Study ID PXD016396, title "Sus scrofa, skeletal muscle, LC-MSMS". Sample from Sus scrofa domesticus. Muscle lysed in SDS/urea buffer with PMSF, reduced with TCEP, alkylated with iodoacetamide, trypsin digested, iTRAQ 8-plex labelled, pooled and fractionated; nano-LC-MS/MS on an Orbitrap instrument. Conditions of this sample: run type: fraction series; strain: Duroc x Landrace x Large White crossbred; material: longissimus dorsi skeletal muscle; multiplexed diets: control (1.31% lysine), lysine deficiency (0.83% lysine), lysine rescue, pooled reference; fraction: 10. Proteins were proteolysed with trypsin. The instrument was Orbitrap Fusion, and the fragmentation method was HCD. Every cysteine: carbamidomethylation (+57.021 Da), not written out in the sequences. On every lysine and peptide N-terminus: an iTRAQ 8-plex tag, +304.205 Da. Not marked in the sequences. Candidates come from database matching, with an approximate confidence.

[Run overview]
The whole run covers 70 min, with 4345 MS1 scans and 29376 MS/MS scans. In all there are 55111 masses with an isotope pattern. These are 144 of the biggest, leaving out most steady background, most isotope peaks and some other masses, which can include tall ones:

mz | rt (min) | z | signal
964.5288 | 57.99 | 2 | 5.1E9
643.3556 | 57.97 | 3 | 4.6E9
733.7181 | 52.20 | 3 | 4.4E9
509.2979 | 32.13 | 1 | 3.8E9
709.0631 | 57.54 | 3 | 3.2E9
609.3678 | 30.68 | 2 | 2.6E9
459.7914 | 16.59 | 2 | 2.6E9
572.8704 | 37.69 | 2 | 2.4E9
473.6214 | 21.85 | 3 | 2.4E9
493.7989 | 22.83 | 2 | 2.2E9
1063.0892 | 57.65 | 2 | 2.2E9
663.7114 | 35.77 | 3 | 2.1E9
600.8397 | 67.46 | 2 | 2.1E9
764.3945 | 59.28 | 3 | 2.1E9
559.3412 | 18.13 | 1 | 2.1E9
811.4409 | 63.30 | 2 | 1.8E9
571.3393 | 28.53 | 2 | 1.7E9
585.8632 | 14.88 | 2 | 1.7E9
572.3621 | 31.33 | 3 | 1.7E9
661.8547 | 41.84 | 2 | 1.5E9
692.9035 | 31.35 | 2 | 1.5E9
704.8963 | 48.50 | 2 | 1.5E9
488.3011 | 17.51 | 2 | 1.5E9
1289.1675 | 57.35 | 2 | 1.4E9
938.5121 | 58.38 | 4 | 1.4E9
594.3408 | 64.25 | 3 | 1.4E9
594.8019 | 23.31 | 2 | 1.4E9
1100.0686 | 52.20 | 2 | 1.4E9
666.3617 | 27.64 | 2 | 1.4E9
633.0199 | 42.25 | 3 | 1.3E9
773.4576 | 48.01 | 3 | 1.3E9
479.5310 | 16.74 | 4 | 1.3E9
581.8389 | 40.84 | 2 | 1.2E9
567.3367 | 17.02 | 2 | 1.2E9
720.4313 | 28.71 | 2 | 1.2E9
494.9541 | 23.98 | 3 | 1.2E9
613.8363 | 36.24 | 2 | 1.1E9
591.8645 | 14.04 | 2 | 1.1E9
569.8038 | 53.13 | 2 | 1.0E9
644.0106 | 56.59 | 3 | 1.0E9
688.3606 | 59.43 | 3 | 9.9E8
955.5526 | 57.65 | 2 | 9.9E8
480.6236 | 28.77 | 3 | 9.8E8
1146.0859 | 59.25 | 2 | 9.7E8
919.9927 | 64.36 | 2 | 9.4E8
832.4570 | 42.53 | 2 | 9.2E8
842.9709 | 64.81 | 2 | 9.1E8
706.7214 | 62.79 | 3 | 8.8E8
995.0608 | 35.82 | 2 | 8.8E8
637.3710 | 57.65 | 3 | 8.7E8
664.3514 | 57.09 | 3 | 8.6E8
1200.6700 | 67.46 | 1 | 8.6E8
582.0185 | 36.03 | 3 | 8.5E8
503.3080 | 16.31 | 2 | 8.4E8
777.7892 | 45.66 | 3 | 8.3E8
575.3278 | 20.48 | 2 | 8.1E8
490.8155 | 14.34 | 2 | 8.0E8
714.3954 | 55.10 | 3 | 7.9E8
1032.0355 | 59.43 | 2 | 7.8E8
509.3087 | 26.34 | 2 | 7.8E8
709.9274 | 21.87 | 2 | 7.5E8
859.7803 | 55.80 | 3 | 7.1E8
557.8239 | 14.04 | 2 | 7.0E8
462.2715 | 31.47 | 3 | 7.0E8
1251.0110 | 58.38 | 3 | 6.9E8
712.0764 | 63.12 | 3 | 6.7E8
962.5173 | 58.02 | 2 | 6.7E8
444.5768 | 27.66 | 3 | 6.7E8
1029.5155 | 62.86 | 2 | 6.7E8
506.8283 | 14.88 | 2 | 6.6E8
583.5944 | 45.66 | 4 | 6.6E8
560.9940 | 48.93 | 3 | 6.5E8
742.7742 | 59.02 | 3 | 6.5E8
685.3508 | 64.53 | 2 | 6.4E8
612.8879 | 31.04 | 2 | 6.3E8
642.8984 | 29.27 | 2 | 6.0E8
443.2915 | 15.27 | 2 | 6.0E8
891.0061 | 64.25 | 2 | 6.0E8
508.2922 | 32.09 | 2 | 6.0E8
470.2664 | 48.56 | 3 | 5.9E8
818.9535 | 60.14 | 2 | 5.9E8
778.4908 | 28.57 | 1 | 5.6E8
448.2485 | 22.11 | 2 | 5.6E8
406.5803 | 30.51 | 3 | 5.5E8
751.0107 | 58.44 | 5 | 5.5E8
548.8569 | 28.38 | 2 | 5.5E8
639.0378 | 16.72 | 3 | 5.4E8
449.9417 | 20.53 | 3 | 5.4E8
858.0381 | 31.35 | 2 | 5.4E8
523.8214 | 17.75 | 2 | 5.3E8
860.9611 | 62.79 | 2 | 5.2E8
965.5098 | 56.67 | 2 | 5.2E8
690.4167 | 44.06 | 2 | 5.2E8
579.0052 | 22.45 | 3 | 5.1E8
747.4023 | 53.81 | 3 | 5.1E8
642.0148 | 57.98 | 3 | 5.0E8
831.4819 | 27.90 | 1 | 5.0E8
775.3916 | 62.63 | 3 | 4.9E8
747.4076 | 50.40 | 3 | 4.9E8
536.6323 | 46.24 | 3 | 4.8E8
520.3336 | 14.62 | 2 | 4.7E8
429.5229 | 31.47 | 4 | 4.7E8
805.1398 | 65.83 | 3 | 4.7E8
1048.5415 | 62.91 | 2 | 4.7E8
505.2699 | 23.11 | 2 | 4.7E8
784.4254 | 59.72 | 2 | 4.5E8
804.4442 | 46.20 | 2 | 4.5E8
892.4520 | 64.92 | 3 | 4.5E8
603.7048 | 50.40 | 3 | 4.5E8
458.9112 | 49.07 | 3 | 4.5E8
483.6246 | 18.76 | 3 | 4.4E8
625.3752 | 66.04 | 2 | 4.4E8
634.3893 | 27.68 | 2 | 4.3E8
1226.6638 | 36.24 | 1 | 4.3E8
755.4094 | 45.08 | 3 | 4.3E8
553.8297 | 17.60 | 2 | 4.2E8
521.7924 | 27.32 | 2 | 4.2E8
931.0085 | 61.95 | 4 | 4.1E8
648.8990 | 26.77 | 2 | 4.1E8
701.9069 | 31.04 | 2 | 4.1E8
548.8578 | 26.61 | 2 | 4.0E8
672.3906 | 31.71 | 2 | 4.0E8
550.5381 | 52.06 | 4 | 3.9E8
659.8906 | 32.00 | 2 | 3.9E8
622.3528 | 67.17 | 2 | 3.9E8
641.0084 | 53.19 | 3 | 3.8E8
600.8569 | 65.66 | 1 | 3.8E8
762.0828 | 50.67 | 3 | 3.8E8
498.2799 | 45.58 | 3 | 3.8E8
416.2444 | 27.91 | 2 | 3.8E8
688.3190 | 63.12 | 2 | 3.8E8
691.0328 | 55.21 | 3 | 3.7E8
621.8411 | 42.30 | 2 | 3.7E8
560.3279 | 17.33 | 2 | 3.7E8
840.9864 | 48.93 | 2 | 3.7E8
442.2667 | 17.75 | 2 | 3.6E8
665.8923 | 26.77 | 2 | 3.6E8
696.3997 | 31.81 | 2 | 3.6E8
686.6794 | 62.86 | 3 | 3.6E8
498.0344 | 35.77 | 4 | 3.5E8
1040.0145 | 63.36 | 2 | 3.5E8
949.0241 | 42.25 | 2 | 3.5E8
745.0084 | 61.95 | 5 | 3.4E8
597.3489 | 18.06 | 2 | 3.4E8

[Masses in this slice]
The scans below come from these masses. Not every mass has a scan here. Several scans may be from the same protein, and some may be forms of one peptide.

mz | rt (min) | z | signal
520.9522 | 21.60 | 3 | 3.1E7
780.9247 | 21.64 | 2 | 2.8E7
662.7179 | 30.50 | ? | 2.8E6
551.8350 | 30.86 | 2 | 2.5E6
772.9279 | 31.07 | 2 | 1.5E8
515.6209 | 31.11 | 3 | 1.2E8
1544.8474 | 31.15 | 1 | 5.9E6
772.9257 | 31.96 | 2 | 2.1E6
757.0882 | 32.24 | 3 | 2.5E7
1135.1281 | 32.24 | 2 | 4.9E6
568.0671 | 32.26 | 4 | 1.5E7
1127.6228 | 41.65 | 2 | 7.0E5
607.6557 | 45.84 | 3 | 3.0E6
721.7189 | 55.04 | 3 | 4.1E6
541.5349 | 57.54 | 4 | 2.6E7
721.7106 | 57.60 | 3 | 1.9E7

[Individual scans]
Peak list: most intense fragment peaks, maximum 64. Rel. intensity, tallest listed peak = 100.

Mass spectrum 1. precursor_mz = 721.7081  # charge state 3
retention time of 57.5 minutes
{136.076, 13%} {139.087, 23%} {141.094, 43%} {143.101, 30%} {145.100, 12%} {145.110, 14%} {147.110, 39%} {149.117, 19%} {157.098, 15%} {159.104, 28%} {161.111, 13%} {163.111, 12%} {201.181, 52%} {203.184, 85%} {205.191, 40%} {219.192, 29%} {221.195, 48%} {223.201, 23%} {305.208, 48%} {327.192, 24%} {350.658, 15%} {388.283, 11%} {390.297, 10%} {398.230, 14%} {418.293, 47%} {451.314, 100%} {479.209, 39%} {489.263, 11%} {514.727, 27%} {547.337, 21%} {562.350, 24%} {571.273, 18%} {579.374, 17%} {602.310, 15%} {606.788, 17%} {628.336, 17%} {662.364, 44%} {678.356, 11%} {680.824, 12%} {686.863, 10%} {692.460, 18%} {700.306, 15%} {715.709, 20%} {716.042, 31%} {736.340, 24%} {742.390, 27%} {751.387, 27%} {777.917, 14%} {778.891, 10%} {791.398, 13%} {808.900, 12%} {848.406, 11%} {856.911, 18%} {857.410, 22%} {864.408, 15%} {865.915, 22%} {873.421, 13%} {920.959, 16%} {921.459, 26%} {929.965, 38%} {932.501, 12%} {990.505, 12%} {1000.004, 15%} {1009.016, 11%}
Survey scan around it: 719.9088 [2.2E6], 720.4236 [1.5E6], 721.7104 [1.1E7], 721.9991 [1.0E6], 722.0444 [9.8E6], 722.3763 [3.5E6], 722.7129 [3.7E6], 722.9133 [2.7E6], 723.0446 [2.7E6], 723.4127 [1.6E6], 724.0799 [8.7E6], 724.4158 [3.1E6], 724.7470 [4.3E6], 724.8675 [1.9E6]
Fragment ions: none
Top candidate: none found

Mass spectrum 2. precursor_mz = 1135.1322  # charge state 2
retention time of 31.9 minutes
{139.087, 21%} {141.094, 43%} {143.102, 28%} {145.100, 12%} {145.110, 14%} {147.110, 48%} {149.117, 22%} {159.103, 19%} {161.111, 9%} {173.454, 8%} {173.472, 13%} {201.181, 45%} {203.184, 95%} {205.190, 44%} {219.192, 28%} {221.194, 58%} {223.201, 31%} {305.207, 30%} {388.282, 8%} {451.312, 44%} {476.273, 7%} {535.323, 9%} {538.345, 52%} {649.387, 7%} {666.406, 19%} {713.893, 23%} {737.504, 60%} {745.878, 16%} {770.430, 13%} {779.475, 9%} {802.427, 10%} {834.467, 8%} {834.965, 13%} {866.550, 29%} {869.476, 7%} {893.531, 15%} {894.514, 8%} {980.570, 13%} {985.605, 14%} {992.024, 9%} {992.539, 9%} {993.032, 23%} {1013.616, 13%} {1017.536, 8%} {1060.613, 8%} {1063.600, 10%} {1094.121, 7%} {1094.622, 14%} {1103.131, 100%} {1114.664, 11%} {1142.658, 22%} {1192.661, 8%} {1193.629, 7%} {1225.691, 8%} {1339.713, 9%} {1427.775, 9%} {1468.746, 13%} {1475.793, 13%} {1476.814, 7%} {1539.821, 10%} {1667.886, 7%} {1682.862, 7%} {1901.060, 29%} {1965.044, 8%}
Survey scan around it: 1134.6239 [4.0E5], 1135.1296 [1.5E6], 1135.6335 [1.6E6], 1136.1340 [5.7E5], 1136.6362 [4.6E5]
Fragment ions:
* 451.312 = y1+
* 538.345 = y2+
* 666.406 = y3+
* 779.475 = y4+
* 893.531 = y5+
* 980.570 = y6+
* 737.504 = b1+
* 866.550 = b2+
* 1013.616 = b3+
* 1142.658 = b4+
* 745.878 = b7++
* 802.427 = b8++
* 649.387 = y3-NH3+
* 1063.600 = y7-CH4SO+
* 1339.713 = y9-CH4SO+
* 1468.746 = y10-CH4SO+
* 1225.691 = b5-CH4SO+
* 985.605 = a3+
* 1114.664 = a4+
* 1103.131 = prec-CH4SO++
Top candidate: KEFEM[+15.9949]SNLQSK
Chance of being right: 99%

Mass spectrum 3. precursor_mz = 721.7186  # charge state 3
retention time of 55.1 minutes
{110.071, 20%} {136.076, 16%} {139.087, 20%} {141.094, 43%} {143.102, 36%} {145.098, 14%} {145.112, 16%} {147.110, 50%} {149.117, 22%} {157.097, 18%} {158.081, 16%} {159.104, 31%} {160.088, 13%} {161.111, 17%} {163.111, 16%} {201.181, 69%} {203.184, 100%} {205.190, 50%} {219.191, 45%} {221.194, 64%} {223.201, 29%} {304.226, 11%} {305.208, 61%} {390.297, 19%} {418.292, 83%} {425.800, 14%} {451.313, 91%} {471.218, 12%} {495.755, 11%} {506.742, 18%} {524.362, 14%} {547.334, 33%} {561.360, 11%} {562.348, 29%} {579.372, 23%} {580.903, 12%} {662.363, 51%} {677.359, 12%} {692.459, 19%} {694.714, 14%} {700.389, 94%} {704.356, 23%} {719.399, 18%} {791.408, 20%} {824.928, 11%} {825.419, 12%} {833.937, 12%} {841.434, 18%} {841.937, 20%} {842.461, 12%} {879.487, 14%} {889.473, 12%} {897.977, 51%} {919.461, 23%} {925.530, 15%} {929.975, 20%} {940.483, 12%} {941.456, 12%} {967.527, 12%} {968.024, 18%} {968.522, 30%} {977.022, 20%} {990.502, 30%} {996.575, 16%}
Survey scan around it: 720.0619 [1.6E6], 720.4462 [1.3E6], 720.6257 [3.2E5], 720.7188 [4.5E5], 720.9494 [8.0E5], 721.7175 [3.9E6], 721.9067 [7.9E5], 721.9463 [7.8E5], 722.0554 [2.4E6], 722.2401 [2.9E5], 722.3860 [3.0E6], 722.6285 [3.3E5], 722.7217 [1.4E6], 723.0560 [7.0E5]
Fragment ions: none
Top candidate: unknown

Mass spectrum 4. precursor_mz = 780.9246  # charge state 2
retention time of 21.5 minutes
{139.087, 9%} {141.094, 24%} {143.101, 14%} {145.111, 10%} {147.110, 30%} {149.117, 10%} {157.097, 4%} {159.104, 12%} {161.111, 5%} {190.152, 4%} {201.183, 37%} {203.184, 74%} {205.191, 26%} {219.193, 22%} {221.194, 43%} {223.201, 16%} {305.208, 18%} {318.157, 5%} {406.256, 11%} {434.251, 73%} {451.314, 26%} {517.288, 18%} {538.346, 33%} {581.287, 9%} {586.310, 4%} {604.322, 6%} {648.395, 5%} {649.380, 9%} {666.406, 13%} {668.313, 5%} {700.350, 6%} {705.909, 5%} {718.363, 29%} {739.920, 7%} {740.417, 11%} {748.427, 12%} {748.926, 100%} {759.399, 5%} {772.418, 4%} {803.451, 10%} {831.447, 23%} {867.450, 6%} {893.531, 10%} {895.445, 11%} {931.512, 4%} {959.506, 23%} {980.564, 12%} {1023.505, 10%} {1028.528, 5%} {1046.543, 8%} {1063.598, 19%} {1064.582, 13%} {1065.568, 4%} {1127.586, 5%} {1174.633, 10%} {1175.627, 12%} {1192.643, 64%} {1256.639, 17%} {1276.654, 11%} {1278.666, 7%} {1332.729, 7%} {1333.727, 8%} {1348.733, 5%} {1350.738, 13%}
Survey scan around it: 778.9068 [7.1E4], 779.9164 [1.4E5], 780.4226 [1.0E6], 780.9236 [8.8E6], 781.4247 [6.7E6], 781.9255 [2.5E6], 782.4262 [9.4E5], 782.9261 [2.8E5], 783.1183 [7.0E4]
Relative to scan 2, the neutral mass is about 708.42 Da lighter. The peaks in common include that scan's y1+, y2+, y3+, y5+ and y6+. Moved by the same mass: scan 2's b4+ to 434.251 (b1+ here).
Fragment ions:
* 451.314 = y1+
* 538.346 = y2+
* 666.406 = y3+
* 893.531 = y5+
* 980.564 = y6+
* 1127.586 = y7+
* 434.251 = b1+
* 581.287 = b2+
* 668.313 = b3+
* 895.445 = b5+
* 1023.505 = b6+
* 648.395 = y3-H2O+
* 649.380 = y3-NH3+
* 1063.598 = y7-CH4SO+
* 517.288 = b2-CH4SO+
* 604.322 = b3-CH4SO+
* 718.363 = b4-CH4SO+
* 831.447 = b5-CH4SO+
* 959.506 = b6-CH4SO+
* 406.256 = a1+
* 867.450 = a5+
* 748.926 = prec-CH4SO++
* 772.418 = prec-NH3++
Top candidate: EM[+15.9949]SNLQSK
Chance of being right: 99%

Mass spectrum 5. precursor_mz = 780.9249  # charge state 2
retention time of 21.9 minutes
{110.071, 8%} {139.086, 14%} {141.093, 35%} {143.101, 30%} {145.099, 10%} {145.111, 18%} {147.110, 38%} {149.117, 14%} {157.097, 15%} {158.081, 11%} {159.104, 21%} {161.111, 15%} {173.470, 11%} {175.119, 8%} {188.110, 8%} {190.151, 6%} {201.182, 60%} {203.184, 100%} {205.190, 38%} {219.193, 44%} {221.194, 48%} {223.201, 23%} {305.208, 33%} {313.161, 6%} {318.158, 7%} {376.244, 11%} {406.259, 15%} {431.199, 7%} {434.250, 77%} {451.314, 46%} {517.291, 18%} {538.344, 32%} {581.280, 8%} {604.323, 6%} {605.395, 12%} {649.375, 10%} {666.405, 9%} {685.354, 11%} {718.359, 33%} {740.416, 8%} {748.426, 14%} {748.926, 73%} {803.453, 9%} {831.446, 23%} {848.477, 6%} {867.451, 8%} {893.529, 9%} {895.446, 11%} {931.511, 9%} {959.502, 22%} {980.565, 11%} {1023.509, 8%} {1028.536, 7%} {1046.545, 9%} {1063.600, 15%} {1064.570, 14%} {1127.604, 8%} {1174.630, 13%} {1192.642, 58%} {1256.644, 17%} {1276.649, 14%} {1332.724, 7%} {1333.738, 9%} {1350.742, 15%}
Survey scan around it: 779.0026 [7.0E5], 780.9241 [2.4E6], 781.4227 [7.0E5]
Same precursor as scan 4 and at about the same time. Shared peaks include scan 4's b5+, b6+, y1+, y2+, y3+, y5+, y6+ and y7+.
Fragment ions:
* 451.314 = y1+
* 538.344 = y2+
* 666.405 = y3+
* 893.529 = y5+
* 980.565 = y6+
* 1127.604 = y7+
* 434.250 = b1+
* 581.280 = b2+
* 895.446 = b5+
* 1023.509 = b6+
* 649.375 = y3-NH3+
* 1063.600 = y7-CH4SO+
* 517.291 = b2-CH4SO+
* 604.323 = b3-CH4SO+
* 718.359 = b4-CH4SO+
* 831.446 = b5-CH4SO+
* 959.502 = b6-CH4SO+
* 406.259 = a1+
* 867.451 = a5+
* 748.926 = prec-CH4SO++
* 305.208 = whole tag
Top candidate: EM[+15.9949]SNLQSK
Chance of being right: 99%

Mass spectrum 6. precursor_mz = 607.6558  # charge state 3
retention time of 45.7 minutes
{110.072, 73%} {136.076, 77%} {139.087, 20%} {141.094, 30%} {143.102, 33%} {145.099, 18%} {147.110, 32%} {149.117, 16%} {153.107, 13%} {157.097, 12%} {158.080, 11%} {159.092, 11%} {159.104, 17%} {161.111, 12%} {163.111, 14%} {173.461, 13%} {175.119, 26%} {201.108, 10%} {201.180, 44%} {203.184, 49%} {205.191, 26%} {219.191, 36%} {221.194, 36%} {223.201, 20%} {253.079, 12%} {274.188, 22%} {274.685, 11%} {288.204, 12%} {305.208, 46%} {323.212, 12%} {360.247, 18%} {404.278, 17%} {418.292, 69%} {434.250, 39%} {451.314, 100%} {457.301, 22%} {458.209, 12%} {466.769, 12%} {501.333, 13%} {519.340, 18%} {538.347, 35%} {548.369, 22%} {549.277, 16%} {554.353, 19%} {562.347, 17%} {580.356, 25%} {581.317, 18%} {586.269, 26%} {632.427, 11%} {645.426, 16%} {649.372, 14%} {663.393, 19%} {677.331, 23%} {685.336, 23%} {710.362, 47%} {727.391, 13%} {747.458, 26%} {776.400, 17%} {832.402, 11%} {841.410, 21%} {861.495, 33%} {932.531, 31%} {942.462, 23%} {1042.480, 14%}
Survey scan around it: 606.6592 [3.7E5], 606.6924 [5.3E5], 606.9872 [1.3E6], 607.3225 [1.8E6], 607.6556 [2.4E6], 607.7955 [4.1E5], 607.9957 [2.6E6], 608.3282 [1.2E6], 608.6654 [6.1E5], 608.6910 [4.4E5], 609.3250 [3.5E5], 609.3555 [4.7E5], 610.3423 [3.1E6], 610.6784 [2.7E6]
Compared with scan 5, this peptide measures about 260.11 Da heavier. The peaks in common include scan 5's b1+, y1+ and y2+. Moved by the same mass: scan 5's b2+ to 841.410 (b4+ here).
Fragment ions:
* 451.314 = y1+
* 538.347 = y2+
* 434.250 = b1+
* 581.317 = b2+
* 710.362 = b3+
* 841.410 = b4+
* 1042.480 = b6+
* 649.372 = y3-NH3+
Top candidate: EFEMSNLQSK
Chance of being right: 99%

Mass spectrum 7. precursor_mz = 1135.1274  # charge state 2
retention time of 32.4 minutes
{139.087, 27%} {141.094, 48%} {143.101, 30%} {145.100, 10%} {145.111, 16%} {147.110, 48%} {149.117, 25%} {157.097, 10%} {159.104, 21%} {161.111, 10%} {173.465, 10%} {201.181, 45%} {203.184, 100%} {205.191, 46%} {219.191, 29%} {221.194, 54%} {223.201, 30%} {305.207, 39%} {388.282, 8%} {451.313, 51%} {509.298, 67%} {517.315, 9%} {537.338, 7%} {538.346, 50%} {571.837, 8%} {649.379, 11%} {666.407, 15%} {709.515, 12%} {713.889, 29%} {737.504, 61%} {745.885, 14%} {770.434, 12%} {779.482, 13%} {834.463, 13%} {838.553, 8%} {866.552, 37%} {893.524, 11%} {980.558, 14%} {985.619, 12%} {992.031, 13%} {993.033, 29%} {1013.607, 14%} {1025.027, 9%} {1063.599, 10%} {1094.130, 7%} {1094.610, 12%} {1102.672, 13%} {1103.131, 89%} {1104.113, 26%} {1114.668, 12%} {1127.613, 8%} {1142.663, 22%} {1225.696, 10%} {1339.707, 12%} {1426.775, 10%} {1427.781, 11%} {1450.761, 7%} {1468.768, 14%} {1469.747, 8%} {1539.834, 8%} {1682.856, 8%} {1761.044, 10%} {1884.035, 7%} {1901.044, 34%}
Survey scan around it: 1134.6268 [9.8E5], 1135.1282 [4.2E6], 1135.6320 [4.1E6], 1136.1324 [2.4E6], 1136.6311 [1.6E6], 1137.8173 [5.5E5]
Same precursor as scan 2 and at about the same time. The peaks in common include that scan's b4+, b7++, y1+, y2+, y3+, y4+, y5+ and y6+.
Fragment ions:
* 451.313 = y1+
* 538.346 = y2+
* 666.407 = y3+
* 779.482 = y4+
* 893.524 = y5+
* 980.558 = y6+
* 1127.613 = y7+
* 737.504 = b1+
* 866.552 = b2+
* 1013.607 = b3+
* 1142.663 = b4+
* 745.885 = b7++
* 649.379 = y3-NH3+
* 1063.599 = y7-CH4SO+
* 1339.707 = y9-CH4SO+
* 1225.696 = b5-CH4SO+
* 709.515 = a1+
* 838.553 = a2+
* 985.619 = a3+
* 1114.668 = a4+
* 1103.131 = prec-CH4SO++
* 305.207 = whole tag
Top candidate: KEFEM[+15.9949]SNLQSK
Chance of being right: 99%

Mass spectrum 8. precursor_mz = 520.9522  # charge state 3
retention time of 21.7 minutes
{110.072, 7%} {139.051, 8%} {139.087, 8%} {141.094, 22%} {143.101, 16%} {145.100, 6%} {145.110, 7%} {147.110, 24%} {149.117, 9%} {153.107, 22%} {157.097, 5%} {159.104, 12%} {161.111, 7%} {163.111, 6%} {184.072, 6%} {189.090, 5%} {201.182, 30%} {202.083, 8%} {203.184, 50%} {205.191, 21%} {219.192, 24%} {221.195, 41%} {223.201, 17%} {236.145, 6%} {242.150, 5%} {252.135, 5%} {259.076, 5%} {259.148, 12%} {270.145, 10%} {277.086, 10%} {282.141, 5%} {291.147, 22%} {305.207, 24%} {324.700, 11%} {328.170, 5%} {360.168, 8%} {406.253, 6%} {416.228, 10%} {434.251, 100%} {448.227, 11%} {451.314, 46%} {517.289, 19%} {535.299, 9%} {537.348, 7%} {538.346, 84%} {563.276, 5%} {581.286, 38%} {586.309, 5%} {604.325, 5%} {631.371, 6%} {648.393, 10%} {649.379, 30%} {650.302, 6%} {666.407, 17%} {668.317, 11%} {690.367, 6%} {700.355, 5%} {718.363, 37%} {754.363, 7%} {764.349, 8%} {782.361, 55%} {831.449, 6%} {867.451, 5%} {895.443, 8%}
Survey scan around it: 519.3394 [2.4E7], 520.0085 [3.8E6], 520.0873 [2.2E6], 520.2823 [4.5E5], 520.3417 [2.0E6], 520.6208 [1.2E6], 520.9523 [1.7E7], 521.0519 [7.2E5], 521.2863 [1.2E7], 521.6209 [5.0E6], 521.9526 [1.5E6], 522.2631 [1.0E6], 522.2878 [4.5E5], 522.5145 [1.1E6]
The same neutral mass as scan 4, in a different charge state and at about the same time. Recurring here: scan 4's b1+, b2+, b3+, b5+, y1+, y2+ and y3+.
Fragment ions:
* 451.314 = y1+
* 538.346 = y2+
* 666.407 = y3+
* 434.251 = b1+
* 581.286 = b2+
* 668.317 = b3+
* 782.361 = b4+
* 895.443 = b5+
* 648.393 = y3-H2O+
* 649.379 = y3-NH3+
* 324.700 = y3-H2O++
* 517.289 = b2-CH4SO+
* 563.276 = b2-H2O+
* 650.302 = b3-H2O+
* 718.363 = b4-CH4SO+
* 764.349 = b4-H2O+
* 831.449 = b5-CH4SO+
* 406.253 = a1+
* 754.363 = a4+
* 867.451 = a5+
* 184.072 = internal-SN-H2O
* 202.083 = internal-SN
* 242.150 = internal-LQ
Top candidate: EM[+15.9949]SNLQSK
Chance of being right: 99%

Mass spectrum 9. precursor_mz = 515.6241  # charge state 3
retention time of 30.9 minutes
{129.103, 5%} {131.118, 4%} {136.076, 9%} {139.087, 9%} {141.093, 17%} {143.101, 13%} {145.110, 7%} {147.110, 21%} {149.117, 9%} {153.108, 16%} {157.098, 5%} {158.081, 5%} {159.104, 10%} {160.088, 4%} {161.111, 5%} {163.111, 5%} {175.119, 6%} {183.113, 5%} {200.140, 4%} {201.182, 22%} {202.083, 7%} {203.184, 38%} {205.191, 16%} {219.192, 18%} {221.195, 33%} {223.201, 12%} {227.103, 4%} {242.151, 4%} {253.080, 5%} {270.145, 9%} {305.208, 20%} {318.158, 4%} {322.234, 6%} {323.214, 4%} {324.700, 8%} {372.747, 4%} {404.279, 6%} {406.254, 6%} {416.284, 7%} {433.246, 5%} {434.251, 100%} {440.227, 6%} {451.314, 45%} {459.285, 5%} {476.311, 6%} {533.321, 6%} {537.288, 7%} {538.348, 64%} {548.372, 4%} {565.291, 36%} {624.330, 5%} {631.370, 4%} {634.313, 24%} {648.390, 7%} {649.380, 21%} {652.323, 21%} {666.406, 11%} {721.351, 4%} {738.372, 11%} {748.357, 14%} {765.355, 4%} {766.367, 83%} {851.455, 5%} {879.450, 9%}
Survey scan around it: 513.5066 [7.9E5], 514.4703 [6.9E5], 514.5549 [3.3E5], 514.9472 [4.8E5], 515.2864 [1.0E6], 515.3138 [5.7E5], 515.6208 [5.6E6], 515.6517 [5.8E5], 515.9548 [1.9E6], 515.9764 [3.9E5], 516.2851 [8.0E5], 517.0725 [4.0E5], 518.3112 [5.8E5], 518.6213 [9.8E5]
Compared with scan 4, this peptide measures about 15.98 Da lighter. Recurring here: scan 4's b1+, y1+, y2+ and y3+. Moved by the same mass: scan 4's b2+ to 565.291, b3+ to 652.323, b5+ to 879.450.
Fragment ions:
* 451.314 = y1+
* 538.348 = y2+
* 666.406 = y3+
* 434.251 = b1+
* 565.291 = b2+
* 652.323 = b3+
* 766.367 = b4+
* 879.450 = b5+
* 648.390 = y3-H2O+
* 649.380 = y3-NH3+
* 324.700 = y3-H2O++
* 634.313 = b3-H2O+
* 748.357 = b4-H2O+
* 406.254 = a1+
* 624.330 = a3+
* 738.372 = a4+
* 851.455 = a5+
* 202.083 = internal-SN
* 242.151 = internal-LQ
Top candidate: EMSNLQSK
Chance of being right: 99%

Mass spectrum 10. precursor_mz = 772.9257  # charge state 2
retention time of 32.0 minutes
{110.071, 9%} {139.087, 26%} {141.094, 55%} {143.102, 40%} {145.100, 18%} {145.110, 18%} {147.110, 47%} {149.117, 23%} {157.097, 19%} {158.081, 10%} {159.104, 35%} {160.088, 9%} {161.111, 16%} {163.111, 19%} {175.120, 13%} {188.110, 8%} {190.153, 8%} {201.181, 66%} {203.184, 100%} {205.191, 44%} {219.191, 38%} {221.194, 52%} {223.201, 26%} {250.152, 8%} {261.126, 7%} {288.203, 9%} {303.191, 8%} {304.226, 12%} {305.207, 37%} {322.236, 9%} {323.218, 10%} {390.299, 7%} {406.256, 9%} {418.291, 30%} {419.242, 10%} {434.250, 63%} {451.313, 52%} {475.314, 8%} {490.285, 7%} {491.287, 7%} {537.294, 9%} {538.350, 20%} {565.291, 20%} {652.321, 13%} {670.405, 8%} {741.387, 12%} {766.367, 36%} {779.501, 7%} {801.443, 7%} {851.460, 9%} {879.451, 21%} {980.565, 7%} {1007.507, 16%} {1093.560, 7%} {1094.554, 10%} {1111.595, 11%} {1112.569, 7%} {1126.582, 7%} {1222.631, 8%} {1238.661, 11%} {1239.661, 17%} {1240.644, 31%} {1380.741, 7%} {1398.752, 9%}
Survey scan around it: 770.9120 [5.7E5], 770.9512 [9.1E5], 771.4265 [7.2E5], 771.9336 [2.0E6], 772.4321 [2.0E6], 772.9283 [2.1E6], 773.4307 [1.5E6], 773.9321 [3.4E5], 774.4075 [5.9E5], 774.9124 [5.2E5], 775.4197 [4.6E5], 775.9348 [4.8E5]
Same neutral mass as scan 9, at another charge. Recurring here: scan 9's b1+, b2+, b3+, b4+, b5+, y1+ and y2+.
Fragment ions:
* 451.313 = y1+
* 538.350 = y2+
* 779.501 = y4+
* 980.565 = y6+
* 1111.595 = y7+
* 434.250 = b1+
* 565.291 = b2+
* 652.321 = b3+
* 766.367 = b4+
* 879.451 = b5+
* 1007.507 = b6+
* 1094.554 = b7+
* 406.256 = a1+
* 537.294 = a2+
* 851.460 = a5+
Top candidate: EMSNLQSK
Chance of being right: 99%

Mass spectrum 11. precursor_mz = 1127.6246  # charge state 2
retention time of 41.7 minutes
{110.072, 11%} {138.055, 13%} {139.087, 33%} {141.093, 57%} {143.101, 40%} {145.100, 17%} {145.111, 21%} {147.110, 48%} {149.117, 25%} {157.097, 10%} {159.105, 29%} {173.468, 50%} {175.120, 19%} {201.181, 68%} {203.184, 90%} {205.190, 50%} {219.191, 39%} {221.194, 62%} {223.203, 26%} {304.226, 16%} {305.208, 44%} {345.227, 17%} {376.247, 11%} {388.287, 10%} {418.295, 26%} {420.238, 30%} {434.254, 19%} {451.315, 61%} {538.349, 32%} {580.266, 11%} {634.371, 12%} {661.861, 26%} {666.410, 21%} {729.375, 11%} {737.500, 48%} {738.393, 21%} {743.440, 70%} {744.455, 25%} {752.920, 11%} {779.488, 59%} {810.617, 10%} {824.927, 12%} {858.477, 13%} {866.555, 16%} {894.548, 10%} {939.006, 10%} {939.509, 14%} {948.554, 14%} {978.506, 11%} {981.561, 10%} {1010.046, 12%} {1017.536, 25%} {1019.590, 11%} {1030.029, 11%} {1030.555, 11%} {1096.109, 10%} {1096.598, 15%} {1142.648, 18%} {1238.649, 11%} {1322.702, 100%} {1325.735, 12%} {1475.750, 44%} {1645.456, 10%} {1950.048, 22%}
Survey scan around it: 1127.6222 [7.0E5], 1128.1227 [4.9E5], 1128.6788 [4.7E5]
Compared with scan 7, the neutral mass is about 15.01 Da lighter. Shared peaks include scan 7's b1+, b2+, b4+, y1+, y2+, y3+ and y4+. Moved by the same mass, divided by the ion's charge: that scan's b7++ to 738.393.
Fragment ions:
* 451.315 = y1+
* 538.349 = y2+
* 666.410 = y3+
* 779.488 = y4+
* 981.561 = y6+
* 737.500 = b1+
* 866.555 = b2+
* 1142.648 = b4+
* 1475.750 = b7+
* 738.393 = b7++
* 729.375 = b7-H2O++
Top candidate: KEFEMSN[+0.9840]LQSK
Chance of being right: 98%

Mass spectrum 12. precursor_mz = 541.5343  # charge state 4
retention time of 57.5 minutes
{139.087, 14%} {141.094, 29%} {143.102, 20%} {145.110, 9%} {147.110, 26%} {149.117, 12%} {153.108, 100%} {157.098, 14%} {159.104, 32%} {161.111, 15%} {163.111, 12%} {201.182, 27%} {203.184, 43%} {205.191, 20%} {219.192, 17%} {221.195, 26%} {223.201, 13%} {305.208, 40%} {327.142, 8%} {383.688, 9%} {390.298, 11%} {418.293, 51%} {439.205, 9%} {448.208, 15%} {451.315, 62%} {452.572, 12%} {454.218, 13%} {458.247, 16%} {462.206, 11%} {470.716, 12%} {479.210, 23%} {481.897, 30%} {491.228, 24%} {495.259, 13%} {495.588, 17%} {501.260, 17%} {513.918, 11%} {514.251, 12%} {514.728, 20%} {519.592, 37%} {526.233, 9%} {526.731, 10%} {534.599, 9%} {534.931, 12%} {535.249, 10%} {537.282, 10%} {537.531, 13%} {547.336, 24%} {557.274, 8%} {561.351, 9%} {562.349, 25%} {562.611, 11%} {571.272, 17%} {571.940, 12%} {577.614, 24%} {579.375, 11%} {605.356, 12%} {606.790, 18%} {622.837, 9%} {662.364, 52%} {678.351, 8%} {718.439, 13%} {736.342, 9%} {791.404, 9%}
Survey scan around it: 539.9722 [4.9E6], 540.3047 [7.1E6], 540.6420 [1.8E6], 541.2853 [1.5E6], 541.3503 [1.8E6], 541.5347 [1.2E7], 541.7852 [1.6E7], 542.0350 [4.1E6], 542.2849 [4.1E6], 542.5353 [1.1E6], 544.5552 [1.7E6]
Fragment ions: none
Top candidate: no peptide assigned

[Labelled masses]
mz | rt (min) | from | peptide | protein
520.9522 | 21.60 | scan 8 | EM[+15.9949]SNLQSK | MYH1 (or a close relative)
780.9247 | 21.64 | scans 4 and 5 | EM[+15.9949]SNLQSK | MYH1 (or a close relative)
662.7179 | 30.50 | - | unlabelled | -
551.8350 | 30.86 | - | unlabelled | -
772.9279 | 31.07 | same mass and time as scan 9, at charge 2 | EMSNLQSK | MYH1 (or a close relative)
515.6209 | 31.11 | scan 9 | EMSNLQSK | MYH1 (or a close relative)
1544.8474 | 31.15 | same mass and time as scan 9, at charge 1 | EMSNLQSK | MYH1 (or a close relative)
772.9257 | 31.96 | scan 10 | EMSNLQSK | MYH1 (or a close relative)
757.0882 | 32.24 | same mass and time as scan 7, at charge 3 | KEFEM[+15.9949]SNLQSK | MYH1 (or a close relative)
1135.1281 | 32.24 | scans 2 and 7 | KEFEM[+15.9949]SNLQSK | MYH1 (or a close relative)
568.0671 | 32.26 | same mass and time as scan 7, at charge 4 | KEFEM[+15.9949]SNLQSK | MYH1 (or a close relative)
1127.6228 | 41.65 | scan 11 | KEFEMSN[+0.9840]LQSK | MYH1 (or a close relative)
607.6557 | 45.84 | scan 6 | EFEMSNLQSK | MYH1 (or a close relative)
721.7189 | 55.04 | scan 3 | unlabelled | -
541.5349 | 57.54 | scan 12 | unlabelled | -
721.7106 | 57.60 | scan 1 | unlabelled | -

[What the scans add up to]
- Scans 2, 4, 5, 6, 7, 8, 9, 10 and 11: 3 peptides of Myosin-1 (MYH1, Q9TV61). These scans cover residues 1087-1097 of its 1939 residues. Each could also come from a close relative.